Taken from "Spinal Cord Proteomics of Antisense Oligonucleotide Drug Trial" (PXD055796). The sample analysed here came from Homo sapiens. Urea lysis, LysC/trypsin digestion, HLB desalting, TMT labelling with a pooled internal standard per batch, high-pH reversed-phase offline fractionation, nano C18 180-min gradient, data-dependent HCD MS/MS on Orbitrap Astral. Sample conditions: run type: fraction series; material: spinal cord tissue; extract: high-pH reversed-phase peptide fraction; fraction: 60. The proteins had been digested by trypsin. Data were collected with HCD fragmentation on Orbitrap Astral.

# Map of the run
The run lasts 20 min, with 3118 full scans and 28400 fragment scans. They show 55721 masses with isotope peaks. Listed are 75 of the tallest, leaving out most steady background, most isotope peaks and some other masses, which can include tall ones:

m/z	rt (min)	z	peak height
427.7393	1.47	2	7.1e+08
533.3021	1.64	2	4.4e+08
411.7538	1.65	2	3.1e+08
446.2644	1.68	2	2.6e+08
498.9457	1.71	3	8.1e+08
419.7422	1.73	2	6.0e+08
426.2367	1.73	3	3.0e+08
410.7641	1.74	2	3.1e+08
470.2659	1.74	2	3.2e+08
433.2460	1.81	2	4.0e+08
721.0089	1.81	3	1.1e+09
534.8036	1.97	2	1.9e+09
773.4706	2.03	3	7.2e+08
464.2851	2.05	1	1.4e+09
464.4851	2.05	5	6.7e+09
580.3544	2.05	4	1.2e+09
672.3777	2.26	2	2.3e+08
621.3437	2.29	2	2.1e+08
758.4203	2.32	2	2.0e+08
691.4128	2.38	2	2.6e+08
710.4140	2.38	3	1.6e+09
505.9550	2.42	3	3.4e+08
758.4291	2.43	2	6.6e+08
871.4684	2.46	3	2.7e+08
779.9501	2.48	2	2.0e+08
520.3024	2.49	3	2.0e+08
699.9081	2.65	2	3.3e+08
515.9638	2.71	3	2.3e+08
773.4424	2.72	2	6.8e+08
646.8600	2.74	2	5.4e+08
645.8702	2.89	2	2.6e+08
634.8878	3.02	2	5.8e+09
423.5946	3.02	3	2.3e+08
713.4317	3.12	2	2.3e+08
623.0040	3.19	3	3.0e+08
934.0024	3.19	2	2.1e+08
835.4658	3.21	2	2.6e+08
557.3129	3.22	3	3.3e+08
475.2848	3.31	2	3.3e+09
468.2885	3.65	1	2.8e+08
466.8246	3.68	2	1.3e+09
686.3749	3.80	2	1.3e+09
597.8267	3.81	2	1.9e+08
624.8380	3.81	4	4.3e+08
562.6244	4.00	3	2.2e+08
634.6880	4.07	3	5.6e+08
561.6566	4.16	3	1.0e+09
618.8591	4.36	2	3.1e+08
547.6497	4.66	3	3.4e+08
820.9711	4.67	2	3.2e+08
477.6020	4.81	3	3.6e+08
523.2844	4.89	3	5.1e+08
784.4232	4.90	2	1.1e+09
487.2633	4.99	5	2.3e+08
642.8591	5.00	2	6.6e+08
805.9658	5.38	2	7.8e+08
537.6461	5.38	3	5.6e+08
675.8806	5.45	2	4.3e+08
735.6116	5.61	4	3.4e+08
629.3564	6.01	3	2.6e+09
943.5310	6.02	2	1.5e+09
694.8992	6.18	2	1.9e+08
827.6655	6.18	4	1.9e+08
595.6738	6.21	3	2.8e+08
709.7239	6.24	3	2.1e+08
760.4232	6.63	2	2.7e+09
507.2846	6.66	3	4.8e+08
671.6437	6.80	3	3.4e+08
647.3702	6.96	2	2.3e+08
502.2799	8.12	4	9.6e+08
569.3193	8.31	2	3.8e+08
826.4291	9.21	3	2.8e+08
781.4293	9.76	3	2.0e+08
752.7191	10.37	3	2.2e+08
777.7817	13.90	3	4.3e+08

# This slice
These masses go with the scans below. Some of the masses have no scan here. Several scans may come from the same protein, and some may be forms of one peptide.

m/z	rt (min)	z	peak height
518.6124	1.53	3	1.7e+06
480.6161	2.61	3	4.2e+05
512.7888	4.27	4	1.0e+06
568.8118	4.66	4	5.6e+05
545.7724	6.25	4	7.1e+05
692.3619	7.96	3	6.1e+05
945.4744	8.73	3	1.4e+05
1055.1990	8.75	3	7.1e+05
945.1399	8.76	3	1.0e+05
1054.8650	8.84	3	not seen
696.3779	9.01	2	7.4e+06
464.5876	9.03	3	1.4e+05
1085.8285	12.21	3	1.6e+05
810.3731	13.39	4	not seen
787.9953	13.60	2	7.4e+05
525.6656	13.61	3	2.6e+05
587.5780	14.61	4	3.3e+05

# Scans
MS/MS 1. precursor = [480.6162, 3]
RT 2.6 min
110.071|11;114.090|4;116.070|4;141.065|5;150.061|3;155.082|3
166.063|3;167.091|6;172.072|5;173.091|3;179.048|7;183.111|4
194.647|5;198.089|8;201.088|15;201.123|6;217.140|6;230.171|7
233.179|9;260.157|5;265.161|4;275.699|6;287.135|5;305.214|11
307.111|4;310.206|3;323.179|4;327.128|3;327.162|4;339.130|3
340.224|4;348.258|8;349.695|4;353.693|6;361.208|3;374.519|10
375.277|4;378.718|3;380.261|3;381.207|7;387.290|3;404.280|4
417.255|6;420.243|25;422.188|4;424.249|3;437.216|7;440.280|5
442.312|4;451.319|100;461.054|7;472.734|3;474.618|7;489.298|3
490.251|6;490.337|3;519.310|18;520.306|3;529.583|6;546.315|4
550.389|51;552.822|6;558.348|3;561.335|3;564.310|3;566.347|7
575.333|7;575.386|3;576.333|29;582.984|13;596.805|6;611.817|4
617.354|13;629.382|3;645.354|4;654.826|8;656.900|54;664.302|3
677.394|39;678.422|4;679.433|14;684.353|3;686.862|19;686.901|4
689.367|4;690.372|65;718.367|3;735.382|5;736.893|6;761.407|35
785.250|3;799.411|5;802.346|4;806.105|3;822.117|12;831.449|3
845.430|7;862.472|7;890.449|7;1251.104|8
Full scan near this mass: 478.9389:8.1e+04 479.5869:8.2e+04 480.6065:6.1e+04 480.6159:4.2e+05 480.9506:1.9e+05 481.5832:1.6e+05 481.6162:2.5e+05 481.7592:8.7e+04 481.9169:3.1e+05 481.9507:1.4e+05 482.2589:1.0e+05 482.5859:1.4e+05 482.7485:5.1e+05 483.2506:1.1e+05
Explained peaks: 451.319 [y1] | 690.372 [b4] | 550.389 [y2] | 761.407 [b5] | 576.333 [b3] | 420.243 [b1] | 519.310 [b2] | 679.433 [y3] | 305.214 [cleaved tag] | 474.618 [p-H2O^3+] | 890.449 [b6] | 275.699 [y2^2+] | 340.224 [y3^2+] | 424.249 [y5-NH3^2+]
ID: (tmtpro)-DVGNAEVK(tmtpro)
Reliability: high, 99%

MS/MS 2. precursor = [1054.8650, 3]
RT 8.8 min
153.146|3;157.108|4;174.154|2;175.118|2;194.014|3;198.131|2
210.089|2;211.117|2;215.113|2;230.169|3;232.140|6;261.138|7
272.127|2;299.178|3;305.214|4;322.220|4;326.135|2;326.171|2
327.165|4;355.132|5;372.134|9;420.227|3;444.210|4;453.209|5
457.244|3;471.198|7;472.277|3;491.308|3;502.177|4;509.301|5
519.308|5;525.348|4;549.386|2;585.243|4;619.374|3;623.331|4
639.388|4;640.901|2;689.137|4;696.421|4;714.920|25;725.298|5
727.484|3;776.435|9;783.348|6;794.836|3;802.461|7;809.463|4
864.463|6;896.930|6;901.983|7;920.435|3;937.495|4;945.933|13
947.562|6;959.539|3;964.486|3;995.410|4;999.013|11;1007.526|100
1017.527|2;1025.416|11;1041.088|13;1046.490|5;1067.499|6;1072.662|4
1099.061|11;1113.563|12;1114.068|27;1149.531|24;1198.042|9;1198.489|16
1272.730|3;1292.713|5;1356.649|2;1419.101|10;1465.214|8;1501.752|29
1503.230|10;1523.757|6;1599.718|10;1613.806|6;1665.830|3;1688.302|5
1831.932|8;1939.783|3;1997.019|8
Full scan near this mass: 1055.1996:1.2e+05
Explained peaks: 1007.526 [y18^2+] | 1114.068 [y20^2+ isotope] | 714.920 [y13^2+] | 1149.531 [b8] | 945.933 [b14^2+] | 1113.563 [y20^2+] | 999.013 [y18-NH3^2+] | 372.134 [internal PNC(cam)] | 1997.019 [y18-NH3] | 471.198 [internal PNC(cam)V] | 901.983 [y16^2+] | 947.562 [y9] | 305.214 [cleaved tag] | 157.108 [y1-H2O] | 920.435 [b6-NH3] | 1272.730 [y12] | 727.484 [y7] | 326.171 [internal PVE] | 175.118 [y1]
ID: (tmtpro)-SQQSSDPDPNC(cam)VDRPVEGYLAVAVVR
Reliability: fairly high, 90%

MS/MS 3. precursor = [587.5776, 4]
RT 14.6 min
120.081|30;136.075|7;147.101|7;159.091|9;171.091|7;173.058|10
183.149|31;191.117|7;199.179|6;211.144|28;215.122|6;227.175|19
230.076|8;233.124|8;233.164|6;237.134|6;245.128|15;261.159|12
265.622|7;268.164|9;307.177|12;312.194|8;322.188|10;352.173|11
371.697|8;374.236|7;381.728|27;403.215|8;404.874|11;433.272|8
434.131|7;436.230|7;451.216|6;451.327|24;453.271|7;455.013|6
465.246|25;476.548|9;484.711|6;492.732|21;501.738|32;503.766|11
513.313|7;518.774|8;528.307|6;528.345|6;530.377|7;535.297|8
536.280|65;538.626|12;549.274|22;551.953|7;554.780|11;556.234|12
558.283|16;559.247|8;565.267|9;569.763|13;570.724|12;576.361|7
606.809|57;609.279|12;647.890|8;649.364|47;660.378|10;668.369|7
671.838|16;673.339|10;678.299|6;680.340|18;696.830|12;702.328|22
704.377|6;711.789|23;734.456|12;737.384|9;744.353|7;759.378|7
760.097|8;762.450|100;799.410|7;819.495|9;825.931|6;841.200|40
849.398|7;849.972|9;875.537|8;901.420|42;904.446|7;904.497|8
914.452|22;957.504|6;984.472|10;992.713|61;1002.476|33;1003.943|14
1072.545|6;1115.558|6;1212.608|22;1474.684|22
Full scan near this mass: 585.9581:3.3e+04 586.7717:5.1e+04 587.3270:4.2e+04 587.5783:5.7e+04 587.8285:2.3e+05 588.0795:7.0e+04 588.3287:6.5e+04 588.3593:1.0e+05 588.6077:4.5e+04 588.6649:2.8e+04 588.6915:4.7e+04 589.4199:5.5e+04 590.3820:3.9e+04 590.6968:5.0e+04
Explained peaks: 762.450 [b4] | 536.280 [b2] | 606.809 [y10^2+] | 649.364 [b3] | 901.420 [y7] | 1002.476 [y8] | 501.738 [y8^2+] | 183.149 [internal PL-CO] | 120.081 [Imm-F] | 211.144 [internal PL] | 465.246 [b1] | 1212.608 [y10] | 549.274 [y9-H2O^2+] | 702.328 [y5] | 492.732 [y8-H2O^2+] | 227.175 [internal LL] | 680.340 [y11^2+] | 558.283 [y9^2+] | 671.838 [y11-NH3^2+] | 245.128 [internal FP] | 734.456 [a4] | 261.159 [internal LF] | 404.874 [y10^3+] | 322.188 [y2] | 984.472 [y8-H2O] | 565.267 [y4] | 849.972 [y14^2+] | 875.537 [b5] | 436.230 [y3] | 233.164 [internal LF-CO] | 199.179 [internal LL-CO] | 1115.558 [y9] | 451.216 [y7^2+]
ID: (tmtpro)-C(cam)ALLLLFPLTAQHENFR
Reliability: high, 99%

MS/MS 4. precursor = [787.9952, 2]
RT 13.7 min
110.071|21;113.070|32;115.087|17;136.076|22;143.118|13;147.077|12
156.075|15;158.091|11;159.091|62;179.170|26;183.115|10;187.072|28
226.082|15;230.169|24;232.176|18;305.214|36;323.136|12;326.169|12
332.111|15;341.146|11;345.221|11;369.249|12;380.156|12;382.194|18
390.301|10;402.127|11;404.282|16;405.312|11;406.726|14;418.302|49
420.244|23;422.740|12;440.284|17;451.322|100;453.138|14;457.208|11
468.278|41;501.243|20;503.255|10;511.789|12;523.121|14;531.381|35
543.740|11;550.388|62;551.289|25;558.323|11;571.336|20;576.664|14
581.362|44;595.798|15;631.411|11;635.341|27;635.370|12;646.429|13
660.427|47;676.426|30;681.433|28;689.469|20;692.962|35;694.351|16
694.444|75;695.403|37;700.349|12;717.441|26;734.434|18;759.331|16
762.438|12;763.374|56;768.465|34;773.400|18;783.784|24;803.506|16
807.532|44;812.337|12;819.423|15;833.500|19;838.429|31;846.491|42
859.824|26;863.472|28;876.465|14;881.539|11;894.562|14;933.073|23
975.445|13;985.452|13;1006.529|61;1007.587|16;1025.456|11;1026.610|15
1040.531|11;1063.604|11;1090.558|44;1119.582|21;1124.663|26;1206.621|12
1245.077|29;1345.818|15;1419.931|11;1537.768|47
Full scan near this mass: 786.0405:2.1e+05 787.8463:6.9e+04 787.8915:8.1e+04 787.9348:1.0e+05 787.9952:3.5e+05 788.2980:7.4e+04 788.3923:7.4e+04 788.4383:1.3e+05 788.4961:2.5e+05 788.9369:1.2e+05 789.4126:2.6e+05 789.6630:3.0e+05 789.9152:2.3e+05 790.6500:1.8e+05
Explained peaks: 451.322 [y1] | 694.444 [b3] | 550.388 [y2] | 581.362 [b2] | 807.532 [b4] | 468.278 [b1] | 305.214 [cleaved tag] | 768.465 [y4] | 676.426 [b3-H2O] | 681.433 [y3] | 1124.663 [b7] | 136.076 [Imm-Y] | 440.284 [a1] | 1007.587 [b6-H2O] | 894.562 [b5] | 881.539 [y5]
ID: (tmtpro)-YLLLSMVK(tmtpro)
Reliability: high, 99%

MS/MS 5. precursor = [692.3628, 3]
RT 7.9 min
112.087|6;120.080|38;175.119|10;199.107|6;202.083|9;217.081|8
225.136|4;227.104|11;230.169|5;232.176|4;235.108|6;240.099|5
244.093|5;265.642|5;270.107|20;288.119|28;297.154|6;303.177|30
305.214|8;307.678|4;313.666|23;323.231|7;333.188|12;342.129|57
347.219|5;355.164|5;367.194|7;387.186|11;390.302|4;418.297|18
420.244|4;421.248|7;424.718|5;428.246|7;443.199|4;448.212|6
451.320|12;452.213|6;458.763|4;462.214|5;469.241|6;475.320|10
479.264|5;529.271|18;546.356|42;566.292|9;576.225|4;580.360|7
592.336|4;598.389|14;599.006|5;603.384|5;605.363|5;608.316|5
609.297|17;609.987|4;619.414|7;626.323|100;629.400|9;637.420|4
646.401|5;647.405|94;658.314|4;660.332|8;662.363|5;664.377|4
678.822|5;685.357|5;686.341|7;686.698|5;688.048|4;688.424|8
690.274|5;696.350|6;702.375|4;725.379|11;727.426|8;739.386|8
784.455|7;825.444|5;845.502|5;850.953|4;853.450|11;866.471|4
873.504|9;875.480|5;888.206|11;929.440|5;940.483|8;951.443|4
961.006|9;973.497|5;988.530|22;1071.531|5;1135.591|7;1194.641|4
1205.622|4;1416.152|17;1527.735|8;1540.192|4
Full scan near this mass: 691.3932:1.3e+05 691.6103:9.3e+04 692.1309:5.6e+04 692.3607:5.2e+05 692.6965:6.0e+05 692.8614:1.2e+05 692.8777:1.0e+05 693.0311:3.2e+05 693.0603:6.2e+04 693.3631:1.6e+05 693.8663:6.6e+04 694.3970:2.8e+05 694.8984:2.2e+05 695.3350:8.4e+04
Explained peaks: 626.323 [y5] | 647.405 [b4] | 342.129 [internal PED] | 546.356 [b3] | 120.080 [Imm-F] | 303.177 [y2] | 313.666 [y5^2+] | 988.530 [b7] | 418.297 [b1] | 529.271 [y4] | 609.297 [y5-NH3] | 853.450 [y7] | 227.104 [internal PE] | 175.119 [y1] | 475.320 [b2] | 202.083 [internal SN] | 629.400 [b4-H2O] | 873.504 [b6] | 305.214 [cleaved tag] | 940.483 [y8] | 1135.591 [b8] | 235.108 [internal FS] | 452.213 [internal PPEQ] | 199.107 [internal TP] | 112.087 [Imm-R-NH3] | 690.274 [internal PEDFSN] | 845.502 [a6] | 608.316 [y5-H2O] | 390.302 [a1] | 576.225 [internal PEDFS]
ID: (tmtpro)-LGATPEDFSNLPPEQR
Reliability: high, 99%

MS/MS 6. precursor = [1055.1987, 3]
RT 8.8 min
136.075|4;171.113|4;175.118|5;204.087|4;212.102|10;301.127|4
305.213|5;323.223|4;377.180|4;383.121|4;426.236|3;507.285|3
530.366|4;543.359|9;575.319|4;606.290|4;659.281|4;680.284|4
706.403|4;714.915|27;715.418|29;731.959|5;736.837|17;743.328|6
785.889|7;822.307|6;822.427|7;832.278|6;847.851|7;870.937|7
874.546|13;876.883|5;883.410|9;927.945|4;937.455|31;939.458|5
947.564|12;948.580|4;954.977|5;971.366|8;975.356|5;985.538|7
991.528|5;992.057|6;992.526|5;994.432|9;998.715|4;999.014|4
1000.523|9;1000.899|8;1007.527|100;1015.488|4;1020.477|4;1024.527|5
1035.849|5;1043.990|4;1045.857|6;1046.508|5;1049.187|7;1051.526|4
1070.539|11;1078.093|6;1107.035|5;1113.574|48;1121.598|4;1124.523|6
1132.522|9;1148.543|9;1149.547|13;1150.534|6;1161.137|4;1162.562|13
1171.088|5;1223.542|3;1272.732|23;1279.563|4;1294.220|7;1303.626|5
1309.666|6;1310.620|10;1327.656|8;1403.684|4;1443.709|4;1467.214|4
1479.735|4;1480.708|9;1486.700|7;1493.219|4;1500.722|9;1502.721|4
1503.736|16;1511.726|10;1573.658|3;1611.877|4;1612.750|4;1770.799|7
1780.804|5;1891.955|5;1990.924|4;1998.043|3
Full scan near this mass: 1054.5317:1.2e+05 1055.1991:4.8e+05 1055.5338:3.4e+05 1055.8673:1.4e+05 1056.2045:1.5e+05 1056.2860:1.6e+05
Explained peaks: 1007.527 [y18^2+] | 1113.574 [y20^2+] | 937.455 [b6] | 715.418 [y13^2+ isotope] | 714.915 [y13^2+] | 1272.732 [y12] | 1162.562 [y21-NH3^2+] | 1149.547 [b8] | 947.564 [y9] | 1310.620 [b21^2+] | 212.102 [internal PN] | 543.359 [y5] | 1132.522 [b8-NH3] | 1049.187 [p-NH3^3+] | 822.427 [b5] | 175.118 [y1] | 1171.088 [y21^2+] | 305.213 [cleaved tag] | 136.075 [Imm-Y] | 171.113 [internal AV] | 1043.990 [b16^2+] | 706.403 [y13-NH3^2+] | 999.014 [y18-NH3^2+]
ID: (tmtpro)-SQQSSDPDPNC(cam)VDRPVEGYLAVAVVR picked at isotope +1
Reliability: fairly high, 90%

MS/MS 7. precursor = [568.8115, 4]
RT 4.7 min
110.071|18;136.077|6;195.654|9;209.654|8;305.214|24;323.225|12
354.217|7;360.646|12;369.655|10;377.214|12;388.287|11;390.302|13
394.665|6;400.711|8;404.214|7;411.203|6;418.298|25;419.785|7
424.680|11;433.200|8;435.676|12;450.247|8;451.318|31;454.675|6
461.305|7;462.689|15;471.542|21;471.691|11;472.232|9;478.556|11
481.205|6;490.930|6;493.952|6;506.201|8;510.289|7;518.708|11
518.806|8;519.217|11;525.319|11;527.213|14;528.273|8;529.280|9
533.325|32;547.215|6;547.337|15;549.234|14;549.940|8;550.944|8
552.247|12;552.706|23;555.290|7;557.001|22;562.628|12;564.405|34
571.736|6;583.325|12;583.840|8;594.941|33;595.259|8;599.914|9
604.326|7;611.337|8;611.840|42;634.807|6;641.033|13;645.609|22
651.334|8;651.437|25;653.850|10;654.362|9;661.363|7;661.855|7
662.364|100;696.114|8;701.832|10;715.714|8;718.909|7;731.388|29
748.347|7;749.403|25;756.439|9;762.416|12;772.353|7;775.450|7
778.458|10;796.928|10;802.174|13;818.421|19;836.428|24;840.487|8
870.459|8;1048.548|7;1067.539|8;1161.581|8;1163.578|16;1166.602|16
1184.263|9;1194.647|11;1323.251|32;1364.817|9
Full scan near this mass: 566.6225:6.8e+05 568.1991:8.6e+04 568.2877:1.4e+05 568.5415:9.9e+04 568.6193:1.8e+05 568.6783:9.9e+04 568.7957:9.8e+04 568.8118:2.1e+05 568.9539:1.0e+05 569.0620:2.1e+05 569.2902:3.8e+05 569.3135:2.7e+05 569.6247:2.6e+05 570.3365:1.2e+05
Explained peaks: 662.364 [b3] | 611.840 [y8^2+] | 533.325 [b2] | 451.318 [y1] | 731.388 [b4-H2O] | 749.403 [b4] | 418.298 [b1] | 305.214 [cleaved tag] | 836.428 [b5] | 818.421 [b5-H2O] | 390.302 [a1] | 762.416 [y11^2+] | 583.325 [y7^2+] | 653.850 [y9-NH3^2+] | 796.928 [y12-H2O^2+] | 870.459 [y13^2+] | 518.806 [y6^2+] | 718.909 [y10^2+] | 510.289 [y6-NH3^2+]
ID: (tmtpro)-IDESSLTGESDQVRK(tmtpro)
Reliability: high, 99%

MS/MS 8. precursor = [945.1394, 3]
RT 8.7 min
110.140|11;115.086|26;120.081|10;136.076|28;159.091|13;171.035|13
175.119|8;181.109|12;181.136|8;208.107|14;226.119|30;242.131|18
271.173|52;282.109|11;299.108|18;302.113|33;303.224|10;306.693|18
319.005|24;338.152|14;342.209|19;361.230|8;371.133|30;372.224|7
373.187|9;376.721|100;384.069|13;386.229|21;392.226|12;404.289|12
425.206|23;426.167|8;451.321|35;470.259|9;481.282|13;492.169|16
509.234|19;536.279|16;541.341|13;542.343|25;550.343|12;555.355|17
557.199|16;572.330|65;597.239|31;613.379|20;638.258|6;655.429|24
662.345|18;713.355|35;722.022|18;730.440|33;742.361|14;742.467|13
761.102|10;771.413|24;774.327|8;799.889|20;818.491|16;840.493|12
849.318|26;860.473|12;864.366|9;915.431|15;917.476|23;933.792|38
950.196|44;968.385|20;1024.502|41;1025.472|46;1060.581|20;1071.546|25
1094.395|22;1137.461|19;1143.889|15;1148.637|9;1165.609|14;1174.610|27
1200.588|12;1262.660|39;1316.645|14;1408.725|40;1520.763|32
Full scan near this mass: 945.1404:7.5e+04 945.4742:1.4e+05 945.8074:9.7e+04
Explained peaks: 376.721 [b5-H2O^2+] | 271.173 [b2^2+] | 1408.725 [y13] | 713.355 [b10^2+] | 730.440 [y6] | 1174.610 [y11] | 1071.546 [b7] | 342.209 [b4^2+] | 306.693 [b3^2+] | 536.279 [b7^2+] | 541.341 [b2] | 159.091 [Imm-W] | 404.289 [b1] | 840.493 [y8-H2O] | 1200.588 [b8] | 120.081 [Imm-F] | 373.187 [internal PQF] | 175.119 [y1] | 372.224 [y3-NH3]
ID: (tmtpro)-VHAASWDEPQFSDNSGAELVITR
Reliability: fairly high, 90%

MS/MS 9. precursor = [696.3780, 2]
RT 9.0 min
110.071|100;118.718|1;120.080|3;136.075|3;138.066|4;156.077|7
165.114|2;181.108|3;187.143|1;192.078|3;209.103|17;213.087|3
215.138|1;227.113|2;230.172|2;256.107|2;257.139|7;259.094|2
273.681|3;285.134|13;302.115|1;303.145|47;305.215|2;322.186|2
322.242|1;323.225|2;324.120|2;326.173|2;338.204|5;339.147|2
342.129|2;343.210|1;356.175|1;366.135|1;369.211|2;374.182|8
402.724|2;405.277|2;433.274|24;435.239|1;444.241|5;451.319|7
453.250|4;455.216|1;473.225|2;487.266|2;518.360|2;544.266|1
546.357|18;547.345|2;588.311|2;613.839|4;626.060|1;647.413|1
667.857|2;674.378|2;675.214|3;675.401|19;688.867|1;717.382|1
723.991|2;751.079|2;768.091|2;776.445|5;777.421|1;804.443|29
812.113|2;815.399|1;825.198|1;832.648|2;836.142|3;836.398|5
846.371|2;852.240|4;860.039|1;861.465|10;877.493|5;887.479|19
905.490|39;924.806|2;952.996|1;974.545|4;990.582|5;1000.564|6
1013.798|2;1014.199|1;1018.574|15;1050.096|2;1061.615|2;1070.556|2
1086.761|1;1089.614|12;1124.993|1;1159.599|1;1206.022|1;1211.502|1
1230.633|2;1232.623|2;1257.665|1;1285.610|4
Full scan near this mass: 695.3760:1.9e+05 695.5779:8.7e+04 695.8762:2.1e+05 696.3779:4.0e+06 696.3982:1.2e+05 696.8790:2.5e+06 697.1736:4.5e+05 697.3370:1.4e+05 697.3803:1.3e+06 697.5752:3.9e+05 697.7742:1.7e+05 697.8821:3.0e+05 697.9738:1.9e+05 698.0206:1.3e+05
Explained peaks: 110.071 [Imm-H] | 303.145 [y2] | 905.490 [b5] | 804.443 [b4] | 433.274 [b1] | 675.401 [b3] | 887.479 [b5-H2O] | 546.357 [b2] | 209.103 [internal AH] | 1018.574 [b6] | 285.134 [y2-H2O] | 1089.614 [b7] | 374.182 [y3] | 1000.564 [b6-H2O] | 990.582 [a6] | 776.445 [a4] | 877.493 [a5] | 613.839 [b8^2+] | 181.108 [internal AH-CO] | 120.080 [Imm-F] | 405.277 [a1] | 1061.615 [a7] | 259.094 [internal EE] | 518.360 [a2] | 487.266 [y4] | 322.186 [internal LAH] | 305.215 [cleaved tag] | 473.225 [internal IEET] | 588.311 [y5] | 187.143 [internal TL-CO] | 215.138 [internal TL]
ID: (tmtpro)-QIEETLAHF
Reliability: high, 99%

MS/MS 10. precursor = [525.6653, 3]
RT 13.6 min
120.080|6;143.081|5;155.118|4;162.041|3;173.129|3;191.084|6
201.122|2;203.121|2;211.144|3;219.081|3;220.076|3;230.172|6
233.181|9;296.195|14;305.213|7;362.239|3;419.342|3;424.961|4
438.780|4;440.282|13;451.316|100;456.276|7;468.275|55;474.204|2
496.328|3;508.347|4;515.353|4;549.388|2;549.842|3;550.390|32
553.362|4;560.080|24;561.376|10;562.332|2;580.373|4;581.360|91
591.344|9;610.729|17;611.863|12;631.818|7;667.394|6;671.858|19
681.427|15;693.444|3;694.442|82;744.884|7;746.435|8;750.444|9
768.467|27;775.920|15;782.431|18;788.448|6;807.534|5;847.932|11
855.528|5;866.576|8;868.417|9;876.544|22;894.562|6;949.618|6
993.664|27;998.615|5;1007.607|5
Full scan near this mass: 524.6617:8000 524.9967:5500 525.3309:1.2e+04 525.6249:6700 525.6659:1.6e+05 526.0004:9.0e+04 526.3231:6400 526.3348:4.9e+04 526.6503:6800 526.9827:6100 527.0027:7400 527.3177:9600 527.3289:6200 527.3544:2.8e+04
Same neutral mass as scan 4, at another charge and at about the same time. Shared peaks include scan 4's b2, b3, b4, b5, y1, y2, y3 and y4.
Explained peaks: 451.316 [y1] | 581.360 [b2] | 694.442 [b3] | 468.275 [b1] | 550.390 [y2] | 768.467 [y4] | 876.544 [b5-H2O] | 681.427 [y3] | 440.282 [a1] | 750.444 [y4-H2O] | 305.213 [cleaved tag] | 191.084 [internal SM-CO] | 894.562 [b5] | 1007.607 [b6-H2O] | 807.534 [b4] | 553.362 [a2] | 173.129 [internal LS-CO] | 219.081 [internal SM] | 201.122 [internal LS]
ID: (tmtpro)-YLLLSMVK(tmtpro)
Reliability: high, 99%

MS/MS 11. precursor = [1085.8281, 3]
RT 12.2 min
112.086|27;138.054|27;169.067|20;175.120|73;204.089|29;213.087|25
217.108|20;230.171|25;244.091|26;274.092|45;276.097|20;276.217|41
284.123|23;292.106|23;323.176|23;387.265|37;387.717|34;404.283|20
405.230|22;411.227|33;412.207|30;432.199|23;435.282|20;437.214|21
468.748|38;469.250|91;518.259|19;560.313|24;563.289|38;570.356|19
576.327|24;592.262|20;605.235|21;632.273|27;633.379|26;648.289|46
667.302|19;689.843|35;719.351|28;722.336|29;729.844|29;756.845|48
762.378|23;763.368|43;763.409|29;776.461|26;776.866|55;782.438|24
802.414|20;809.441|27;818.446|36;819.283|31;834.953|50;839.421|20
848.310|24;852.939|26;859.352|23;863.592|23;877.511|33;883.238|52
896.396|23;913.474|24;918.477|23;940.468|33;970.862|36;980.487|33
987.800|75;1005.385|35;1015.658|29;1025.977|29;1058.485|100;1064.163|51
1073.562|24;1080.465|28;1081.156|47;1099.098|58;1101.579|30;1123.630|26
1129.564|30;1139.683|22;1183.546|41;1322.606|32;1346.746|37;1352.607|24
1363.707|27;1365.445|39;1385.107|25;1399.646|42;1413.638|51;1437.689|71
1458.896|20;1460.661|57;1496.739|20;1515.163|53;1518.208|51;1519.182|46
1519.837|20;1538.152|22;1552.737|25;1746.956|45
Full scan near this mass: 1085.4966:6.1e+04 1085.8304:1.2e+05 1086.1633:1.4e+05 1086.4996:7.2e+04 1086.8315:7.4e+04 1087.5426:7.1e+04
Explained peaks: 469.250 [y7^2+ isotope] | 175.120 [y1] | 1437.689 [y12] | 776.866 [y13^2+] | 1064.163 [p-CH4SO^3+] | 468.748 [y7^2+] | 940.468 [b5] | 412.207 [y6^2+] | 719.351 [y12^2+] | 112.086 [Imm-R-NH3] | 1552.737 [y13] | 918.477 [y7-H2O] | 437.214 [y3] | 839.421 [b4] | 667.302 [y5]
ID: (tmtpro)-M(ox)C(cam)INTEWGAFGDDGSLEDIRTEFDR picked at isotope +1
Reliability: fairly high, 90%

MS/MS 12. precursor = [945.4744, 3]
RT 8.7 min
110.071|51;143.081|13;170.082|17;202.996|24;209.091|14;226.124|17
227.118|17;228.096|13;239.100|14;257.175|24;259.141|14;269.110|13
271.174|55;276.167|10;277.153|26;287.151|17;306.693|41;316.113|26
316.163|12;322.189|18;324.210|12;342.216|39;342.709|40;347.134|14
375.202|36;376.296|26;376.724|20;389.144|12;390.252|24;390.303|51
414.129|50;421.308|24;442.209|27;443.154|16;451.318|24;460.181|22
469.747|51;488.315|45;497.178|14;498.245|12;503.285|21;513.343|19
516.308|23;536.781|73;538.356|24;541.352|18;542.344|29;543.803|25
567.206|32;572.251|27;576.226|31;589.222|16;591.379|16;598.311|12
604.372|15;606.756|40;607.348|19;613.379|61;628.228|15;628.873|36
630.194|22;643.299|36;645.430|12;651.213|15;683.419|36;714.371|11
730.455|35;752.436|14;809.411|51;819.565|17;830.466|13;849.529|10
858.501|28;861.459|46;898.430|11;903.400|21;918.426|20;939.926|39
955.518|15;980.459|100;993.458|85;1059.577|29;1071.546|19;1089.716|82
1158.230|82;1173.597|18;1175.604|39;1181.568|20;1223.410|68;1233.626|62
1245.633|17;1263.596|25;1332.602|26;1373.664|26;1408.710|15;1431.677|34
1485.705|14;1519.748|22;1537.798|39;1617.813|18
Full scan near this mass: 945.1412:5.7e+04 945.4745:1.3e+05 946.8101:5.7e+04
Explained peaks: 271.174 [b2^2+] | 110.071 [Imm-H] | 488.315 [y4] | 306.693 [b3^2+] | 342.216 [b4^2+] | 683.419 [b4] | 730.455 [y6] | 1059.577 [y10] | 858.501 [y8] | 1519.748 [y14-NH3] | 376.724 [b5-H2O^2+] | 1071.546 [b7] | 513.343 [a2] | 541.352 [b2] | 1408.710 [y13] | 259.141 [y2-NH3] | 752.436 [b5-H2O] | 276.167 [y2]
ID: (tmtpro)-VHAASWDEPQFSDNSGAELVITR picked at isotope +1
Reliability: fairly high, 85%

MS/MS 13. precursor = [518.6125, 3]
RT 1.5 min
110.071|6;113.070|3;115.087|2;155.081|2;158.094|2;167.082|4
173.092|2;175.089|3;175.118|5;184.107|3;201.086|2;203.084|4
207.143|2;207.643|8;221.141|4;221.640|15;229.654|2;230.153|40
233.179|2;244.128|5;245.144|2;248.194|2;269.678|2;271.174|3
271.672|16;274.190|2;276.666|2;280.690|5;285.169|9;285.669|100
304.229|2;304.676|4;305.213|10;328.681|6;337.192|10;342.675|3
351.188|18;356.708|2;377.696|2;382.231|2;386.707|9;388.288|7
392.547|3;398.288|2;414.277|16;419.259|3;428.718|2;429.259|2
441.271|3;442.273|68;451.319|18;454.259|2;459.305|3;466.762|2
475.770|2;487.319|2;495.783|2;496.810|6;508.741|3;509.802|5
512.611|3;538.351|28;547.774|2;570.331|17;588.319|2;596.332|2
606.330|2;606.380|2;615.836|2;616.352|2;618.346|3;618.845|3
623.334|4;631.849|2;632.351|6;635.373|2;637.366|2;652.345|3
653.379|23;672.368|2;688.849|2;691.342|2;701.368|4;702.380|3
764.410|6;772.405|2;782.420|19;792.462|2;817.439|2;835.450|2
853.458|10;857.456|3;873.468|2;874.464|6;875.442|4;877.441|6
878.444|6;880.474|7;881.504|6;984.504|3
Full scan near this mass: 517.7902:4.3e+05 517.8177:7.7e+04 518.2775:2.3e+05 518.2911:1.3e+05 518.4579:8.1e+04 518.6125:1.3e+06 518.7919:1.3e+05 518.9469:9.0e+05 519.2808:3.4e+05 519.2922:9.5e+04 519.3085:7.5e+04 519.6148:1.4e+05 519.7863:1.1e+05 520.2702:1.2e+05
Explained peaks: 285.669 [b2^2+] | 442.273 [b1] | 538.351 [y2] | 653.379 [y3] | 782.420 [y4] | 351.188 [b3^2+] | 451.319 [y1] | 570.331 [b2] | 414.277 [a1] | 221.640 [b1^2+] | 305.213 [cleaved tag] | 853.458 [y5] | 386.707 [b4^2+] | 110.071 [Imm-H] | 764.410 [y4-H2O] | 203.084 [internal MA] | 701.368 [b3] | 512.611 [p-H2O^3+] | 984.504 [y6] | 175.089 [internal MA-CO] | 342.675 [b3-NH3^2+] | 508.741 [b6^2+] | 635.373 [y3-H2O] | 835.450 [y5-H2O] | 173.092 [internal AE-CO] | 201.086 [internal AE] | 276.666 [b2-H2O^2+] | 269.678 [y2^2+] | 772.405 [b4] | 547.774 [y7-H2O^2+]
ID: (tmtpro)-HQMAEDSK(tmtpro)
Reliability: high, 99%

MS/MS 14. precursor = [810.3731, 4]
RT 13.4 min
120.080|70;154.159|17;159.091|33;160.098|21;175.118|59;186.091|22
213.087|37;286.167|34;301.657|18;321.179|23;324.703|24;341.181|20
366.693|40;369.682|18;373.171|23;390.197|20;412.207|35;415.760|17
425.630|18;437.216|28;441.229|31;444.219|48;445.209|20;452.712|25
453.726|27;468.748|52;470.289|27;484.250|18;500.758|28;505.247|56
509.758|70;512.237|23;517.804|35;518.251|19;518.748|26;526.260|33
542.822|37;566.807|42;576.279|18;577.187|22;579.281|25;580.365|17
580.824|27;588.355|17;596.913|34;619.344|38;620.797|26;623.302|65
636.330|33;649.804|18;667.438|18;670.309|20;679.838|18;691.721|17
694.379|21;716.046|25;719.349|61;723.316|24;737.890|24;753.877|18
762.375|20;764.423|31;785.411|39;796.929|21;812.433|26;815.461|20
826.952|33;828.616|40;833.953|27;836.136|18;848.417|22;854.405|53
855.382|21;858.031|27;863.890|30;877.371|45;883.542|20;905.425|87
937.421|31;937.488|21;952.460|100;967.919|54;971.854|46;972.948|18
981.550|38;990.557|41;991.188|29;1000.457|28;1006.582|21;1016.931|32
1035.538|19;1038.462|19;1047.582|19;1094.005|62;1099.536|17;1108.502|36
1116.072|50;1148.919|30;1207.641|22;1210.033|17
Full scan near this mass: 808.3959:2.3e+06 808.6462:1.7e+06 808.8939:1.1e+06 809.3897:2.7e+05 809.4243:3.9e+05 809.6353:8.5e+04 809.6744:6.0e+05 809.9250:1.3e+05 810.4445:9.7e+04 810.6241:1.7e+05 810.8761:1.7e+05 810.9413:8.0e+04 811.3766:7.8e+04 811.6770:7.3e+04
Explained peaks: 120.080 [Imm-F] | 719.349 [y12^2+] | 175.118 [y1] | 468.748 [y7^2+] | 412.207 [y6^2+] | 159.091 [Imm-W] | 526.260 [y8^2+] | 437.216 [y3] | 1000.457 [y18^2+] | 518.251 [y13^3+]
ID: (tmtpro)-MC(cam)INTEWGAFGDDGSLEDIRTEFDR
Reliability: fairly high, 90%

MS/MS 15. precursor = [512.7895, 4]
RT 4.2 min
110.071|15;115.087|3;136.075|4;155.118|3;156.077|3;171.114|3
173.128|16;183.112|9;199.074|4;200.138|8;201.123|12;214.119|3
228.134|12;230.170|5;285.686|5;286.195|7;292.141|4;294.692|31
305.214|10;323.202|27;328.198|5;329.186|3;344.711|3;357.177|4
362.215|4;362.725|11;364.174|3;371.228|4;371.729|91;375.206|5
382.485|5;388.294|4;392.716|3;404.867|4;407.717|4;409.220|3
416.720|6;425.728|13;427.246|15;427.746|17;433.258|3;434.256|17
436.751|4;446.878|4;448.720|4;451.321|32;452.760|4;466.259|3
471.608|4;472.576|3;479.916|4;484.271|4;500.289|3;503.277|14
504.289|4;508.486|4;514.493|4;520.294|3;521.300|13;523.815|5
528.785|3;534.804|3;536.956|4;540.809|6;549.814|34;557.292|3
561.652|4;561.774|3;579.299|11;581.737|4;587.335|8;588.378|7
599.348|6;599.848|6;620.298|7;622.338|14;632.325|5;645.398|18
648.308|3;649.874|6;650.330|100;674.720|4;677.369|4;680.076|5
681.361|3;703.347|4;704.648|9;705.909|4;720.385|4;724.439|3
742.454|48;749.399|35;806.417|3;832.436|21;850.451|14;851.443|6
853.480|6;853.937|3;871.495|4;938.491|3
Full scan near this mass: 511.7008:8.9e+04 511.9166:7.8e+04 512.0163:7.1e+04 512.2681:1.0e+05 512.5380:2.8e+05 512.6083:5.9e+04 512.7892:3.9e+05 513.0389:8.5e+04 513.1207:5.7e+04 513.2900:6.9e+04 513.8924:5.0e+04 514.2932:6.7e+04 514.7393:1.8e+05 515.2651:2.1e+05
Explained peaks: 650.330 [b3] | 371.729 [y4^2+] | 742.454 [y4] | 749.399 [b4] | 549.814 [y8^2+] | 451.321 [y1] | 294.692 [y2^2+] | 323.202 [y3^2+] | 832.436 [b5-H2O] | 645.398 [y3] | 434.256 [b1] | 427.746 [y5-H2O^2+ isotope] | 173.128 [internal VT-CO] | 427.246 [y5-H2O^2+] | 110.071 [Imm-H] | 503.277 [b2-H2O] | 850.451 [b5] | 622.338 [a3] | 521.300 [y7^2+] | 201.123 [internal VT] | 228.134 [internal GGL] | 305.214 [cleaved tag] | 183.112 [internal VT-H2O] | 588.378 [y2] | 599.848 [y9^2+ isotope] | 540.809 [y8-H2O^2+] | 599.348 [y9^2+] | 649.874 [y10^2+] | 853.480 [y5-H2O] | 632.325 [b3-H2O] | 871.495 [y5] | 292.141 [internal PGH] | 357.177 [internal GGLE] | 214.119 [internal VGG] | 171.114 [internal GL] | 724.439 [y4-H2O]
ID: (tmtpro)-ESEVTVGGLEPGHK(tmtpro) picked at isotope +1
Reliability: high, 99%

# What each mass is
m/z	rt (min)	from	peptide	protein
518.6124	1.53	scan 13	(tmtpro)-HQMAEDSK(tmtpro)	FNBP1
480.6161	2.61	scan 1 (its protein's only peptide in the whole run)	(tmtpro)-DVGNAEVK(tmtpro)	BCAP31 (rests on one peptide)
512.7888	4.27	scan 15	(tmtpro)-ESEVTVGGLEPGHK(tmtpro) picked at isotope +1	TNXB
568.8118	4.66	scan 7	(tmtpro)-IDESSLTGESDQVRK(tmtpro)	ATP2B2
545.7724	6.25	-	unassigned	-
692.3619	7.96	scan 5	(tmtpro)-LGATPEDFSNLPPEQR	FNBP1
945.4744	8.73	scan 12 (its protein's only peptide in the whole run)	(tmtpro)-VHAASWDEPQFSDNSGAELVITR picked at isotope +1	SVEP1 (rests on one peptide)
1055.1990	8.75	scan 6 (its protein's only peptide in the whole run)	(tmtpro)-SQQSSDPDPNC(cam)VDRPVEGYLAVAVVR picked at isotope +1	LTF (rests on one peptide)
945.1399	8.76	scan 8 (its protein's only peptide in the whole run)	(tmtpro)-VHAASWDEPQFSDNSGAELVITR	SVEP1 (rests on one peptide)
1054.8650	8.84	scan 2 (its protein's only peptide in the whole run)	(tmtpro)-SQQSSDPDPNC(cam)VDRPVEGYLAVAVVR	LTF (rests on one peptide)
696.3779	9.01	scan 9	(tmtpro)-QIEETLAHF	HK1
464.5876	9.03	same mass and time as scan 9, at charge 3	(tmtpro)-QIEETLAHF	HK1
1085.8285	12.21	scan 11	(tmtpro)-M(ox)C(cam)INTEWGAFGDDGSLEDIRTEFDR picked at isotope +1	HK1
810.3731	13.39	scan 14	(tmtpro)-MC(cam)INTEWGAFGDDGSLEDIRTEFDR	HK1
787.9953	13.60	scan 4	(tmtpro)-YLLLSMVK(tmtpro)	NF1
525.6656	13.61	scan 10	(tmtpro)-YLLLSMVK(tmtpro)	NF1
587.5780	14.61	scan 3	(tmtpro)-C(cam)ALLLLFPLTAQHENFR	UCHL1

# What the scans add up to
- Scans 5 and 13: 2 peptides of Formin-binding protein 1 (FNBP1, Q96RU3). These scans cover residues 180-187 and 395-410 of its 617 residues.
- Scans 9, 11 and 14: 2 peptides of Hexokinase-1 (HK1, P19367). These scans cover residues 255-279 and 469-477 of its 917 residues.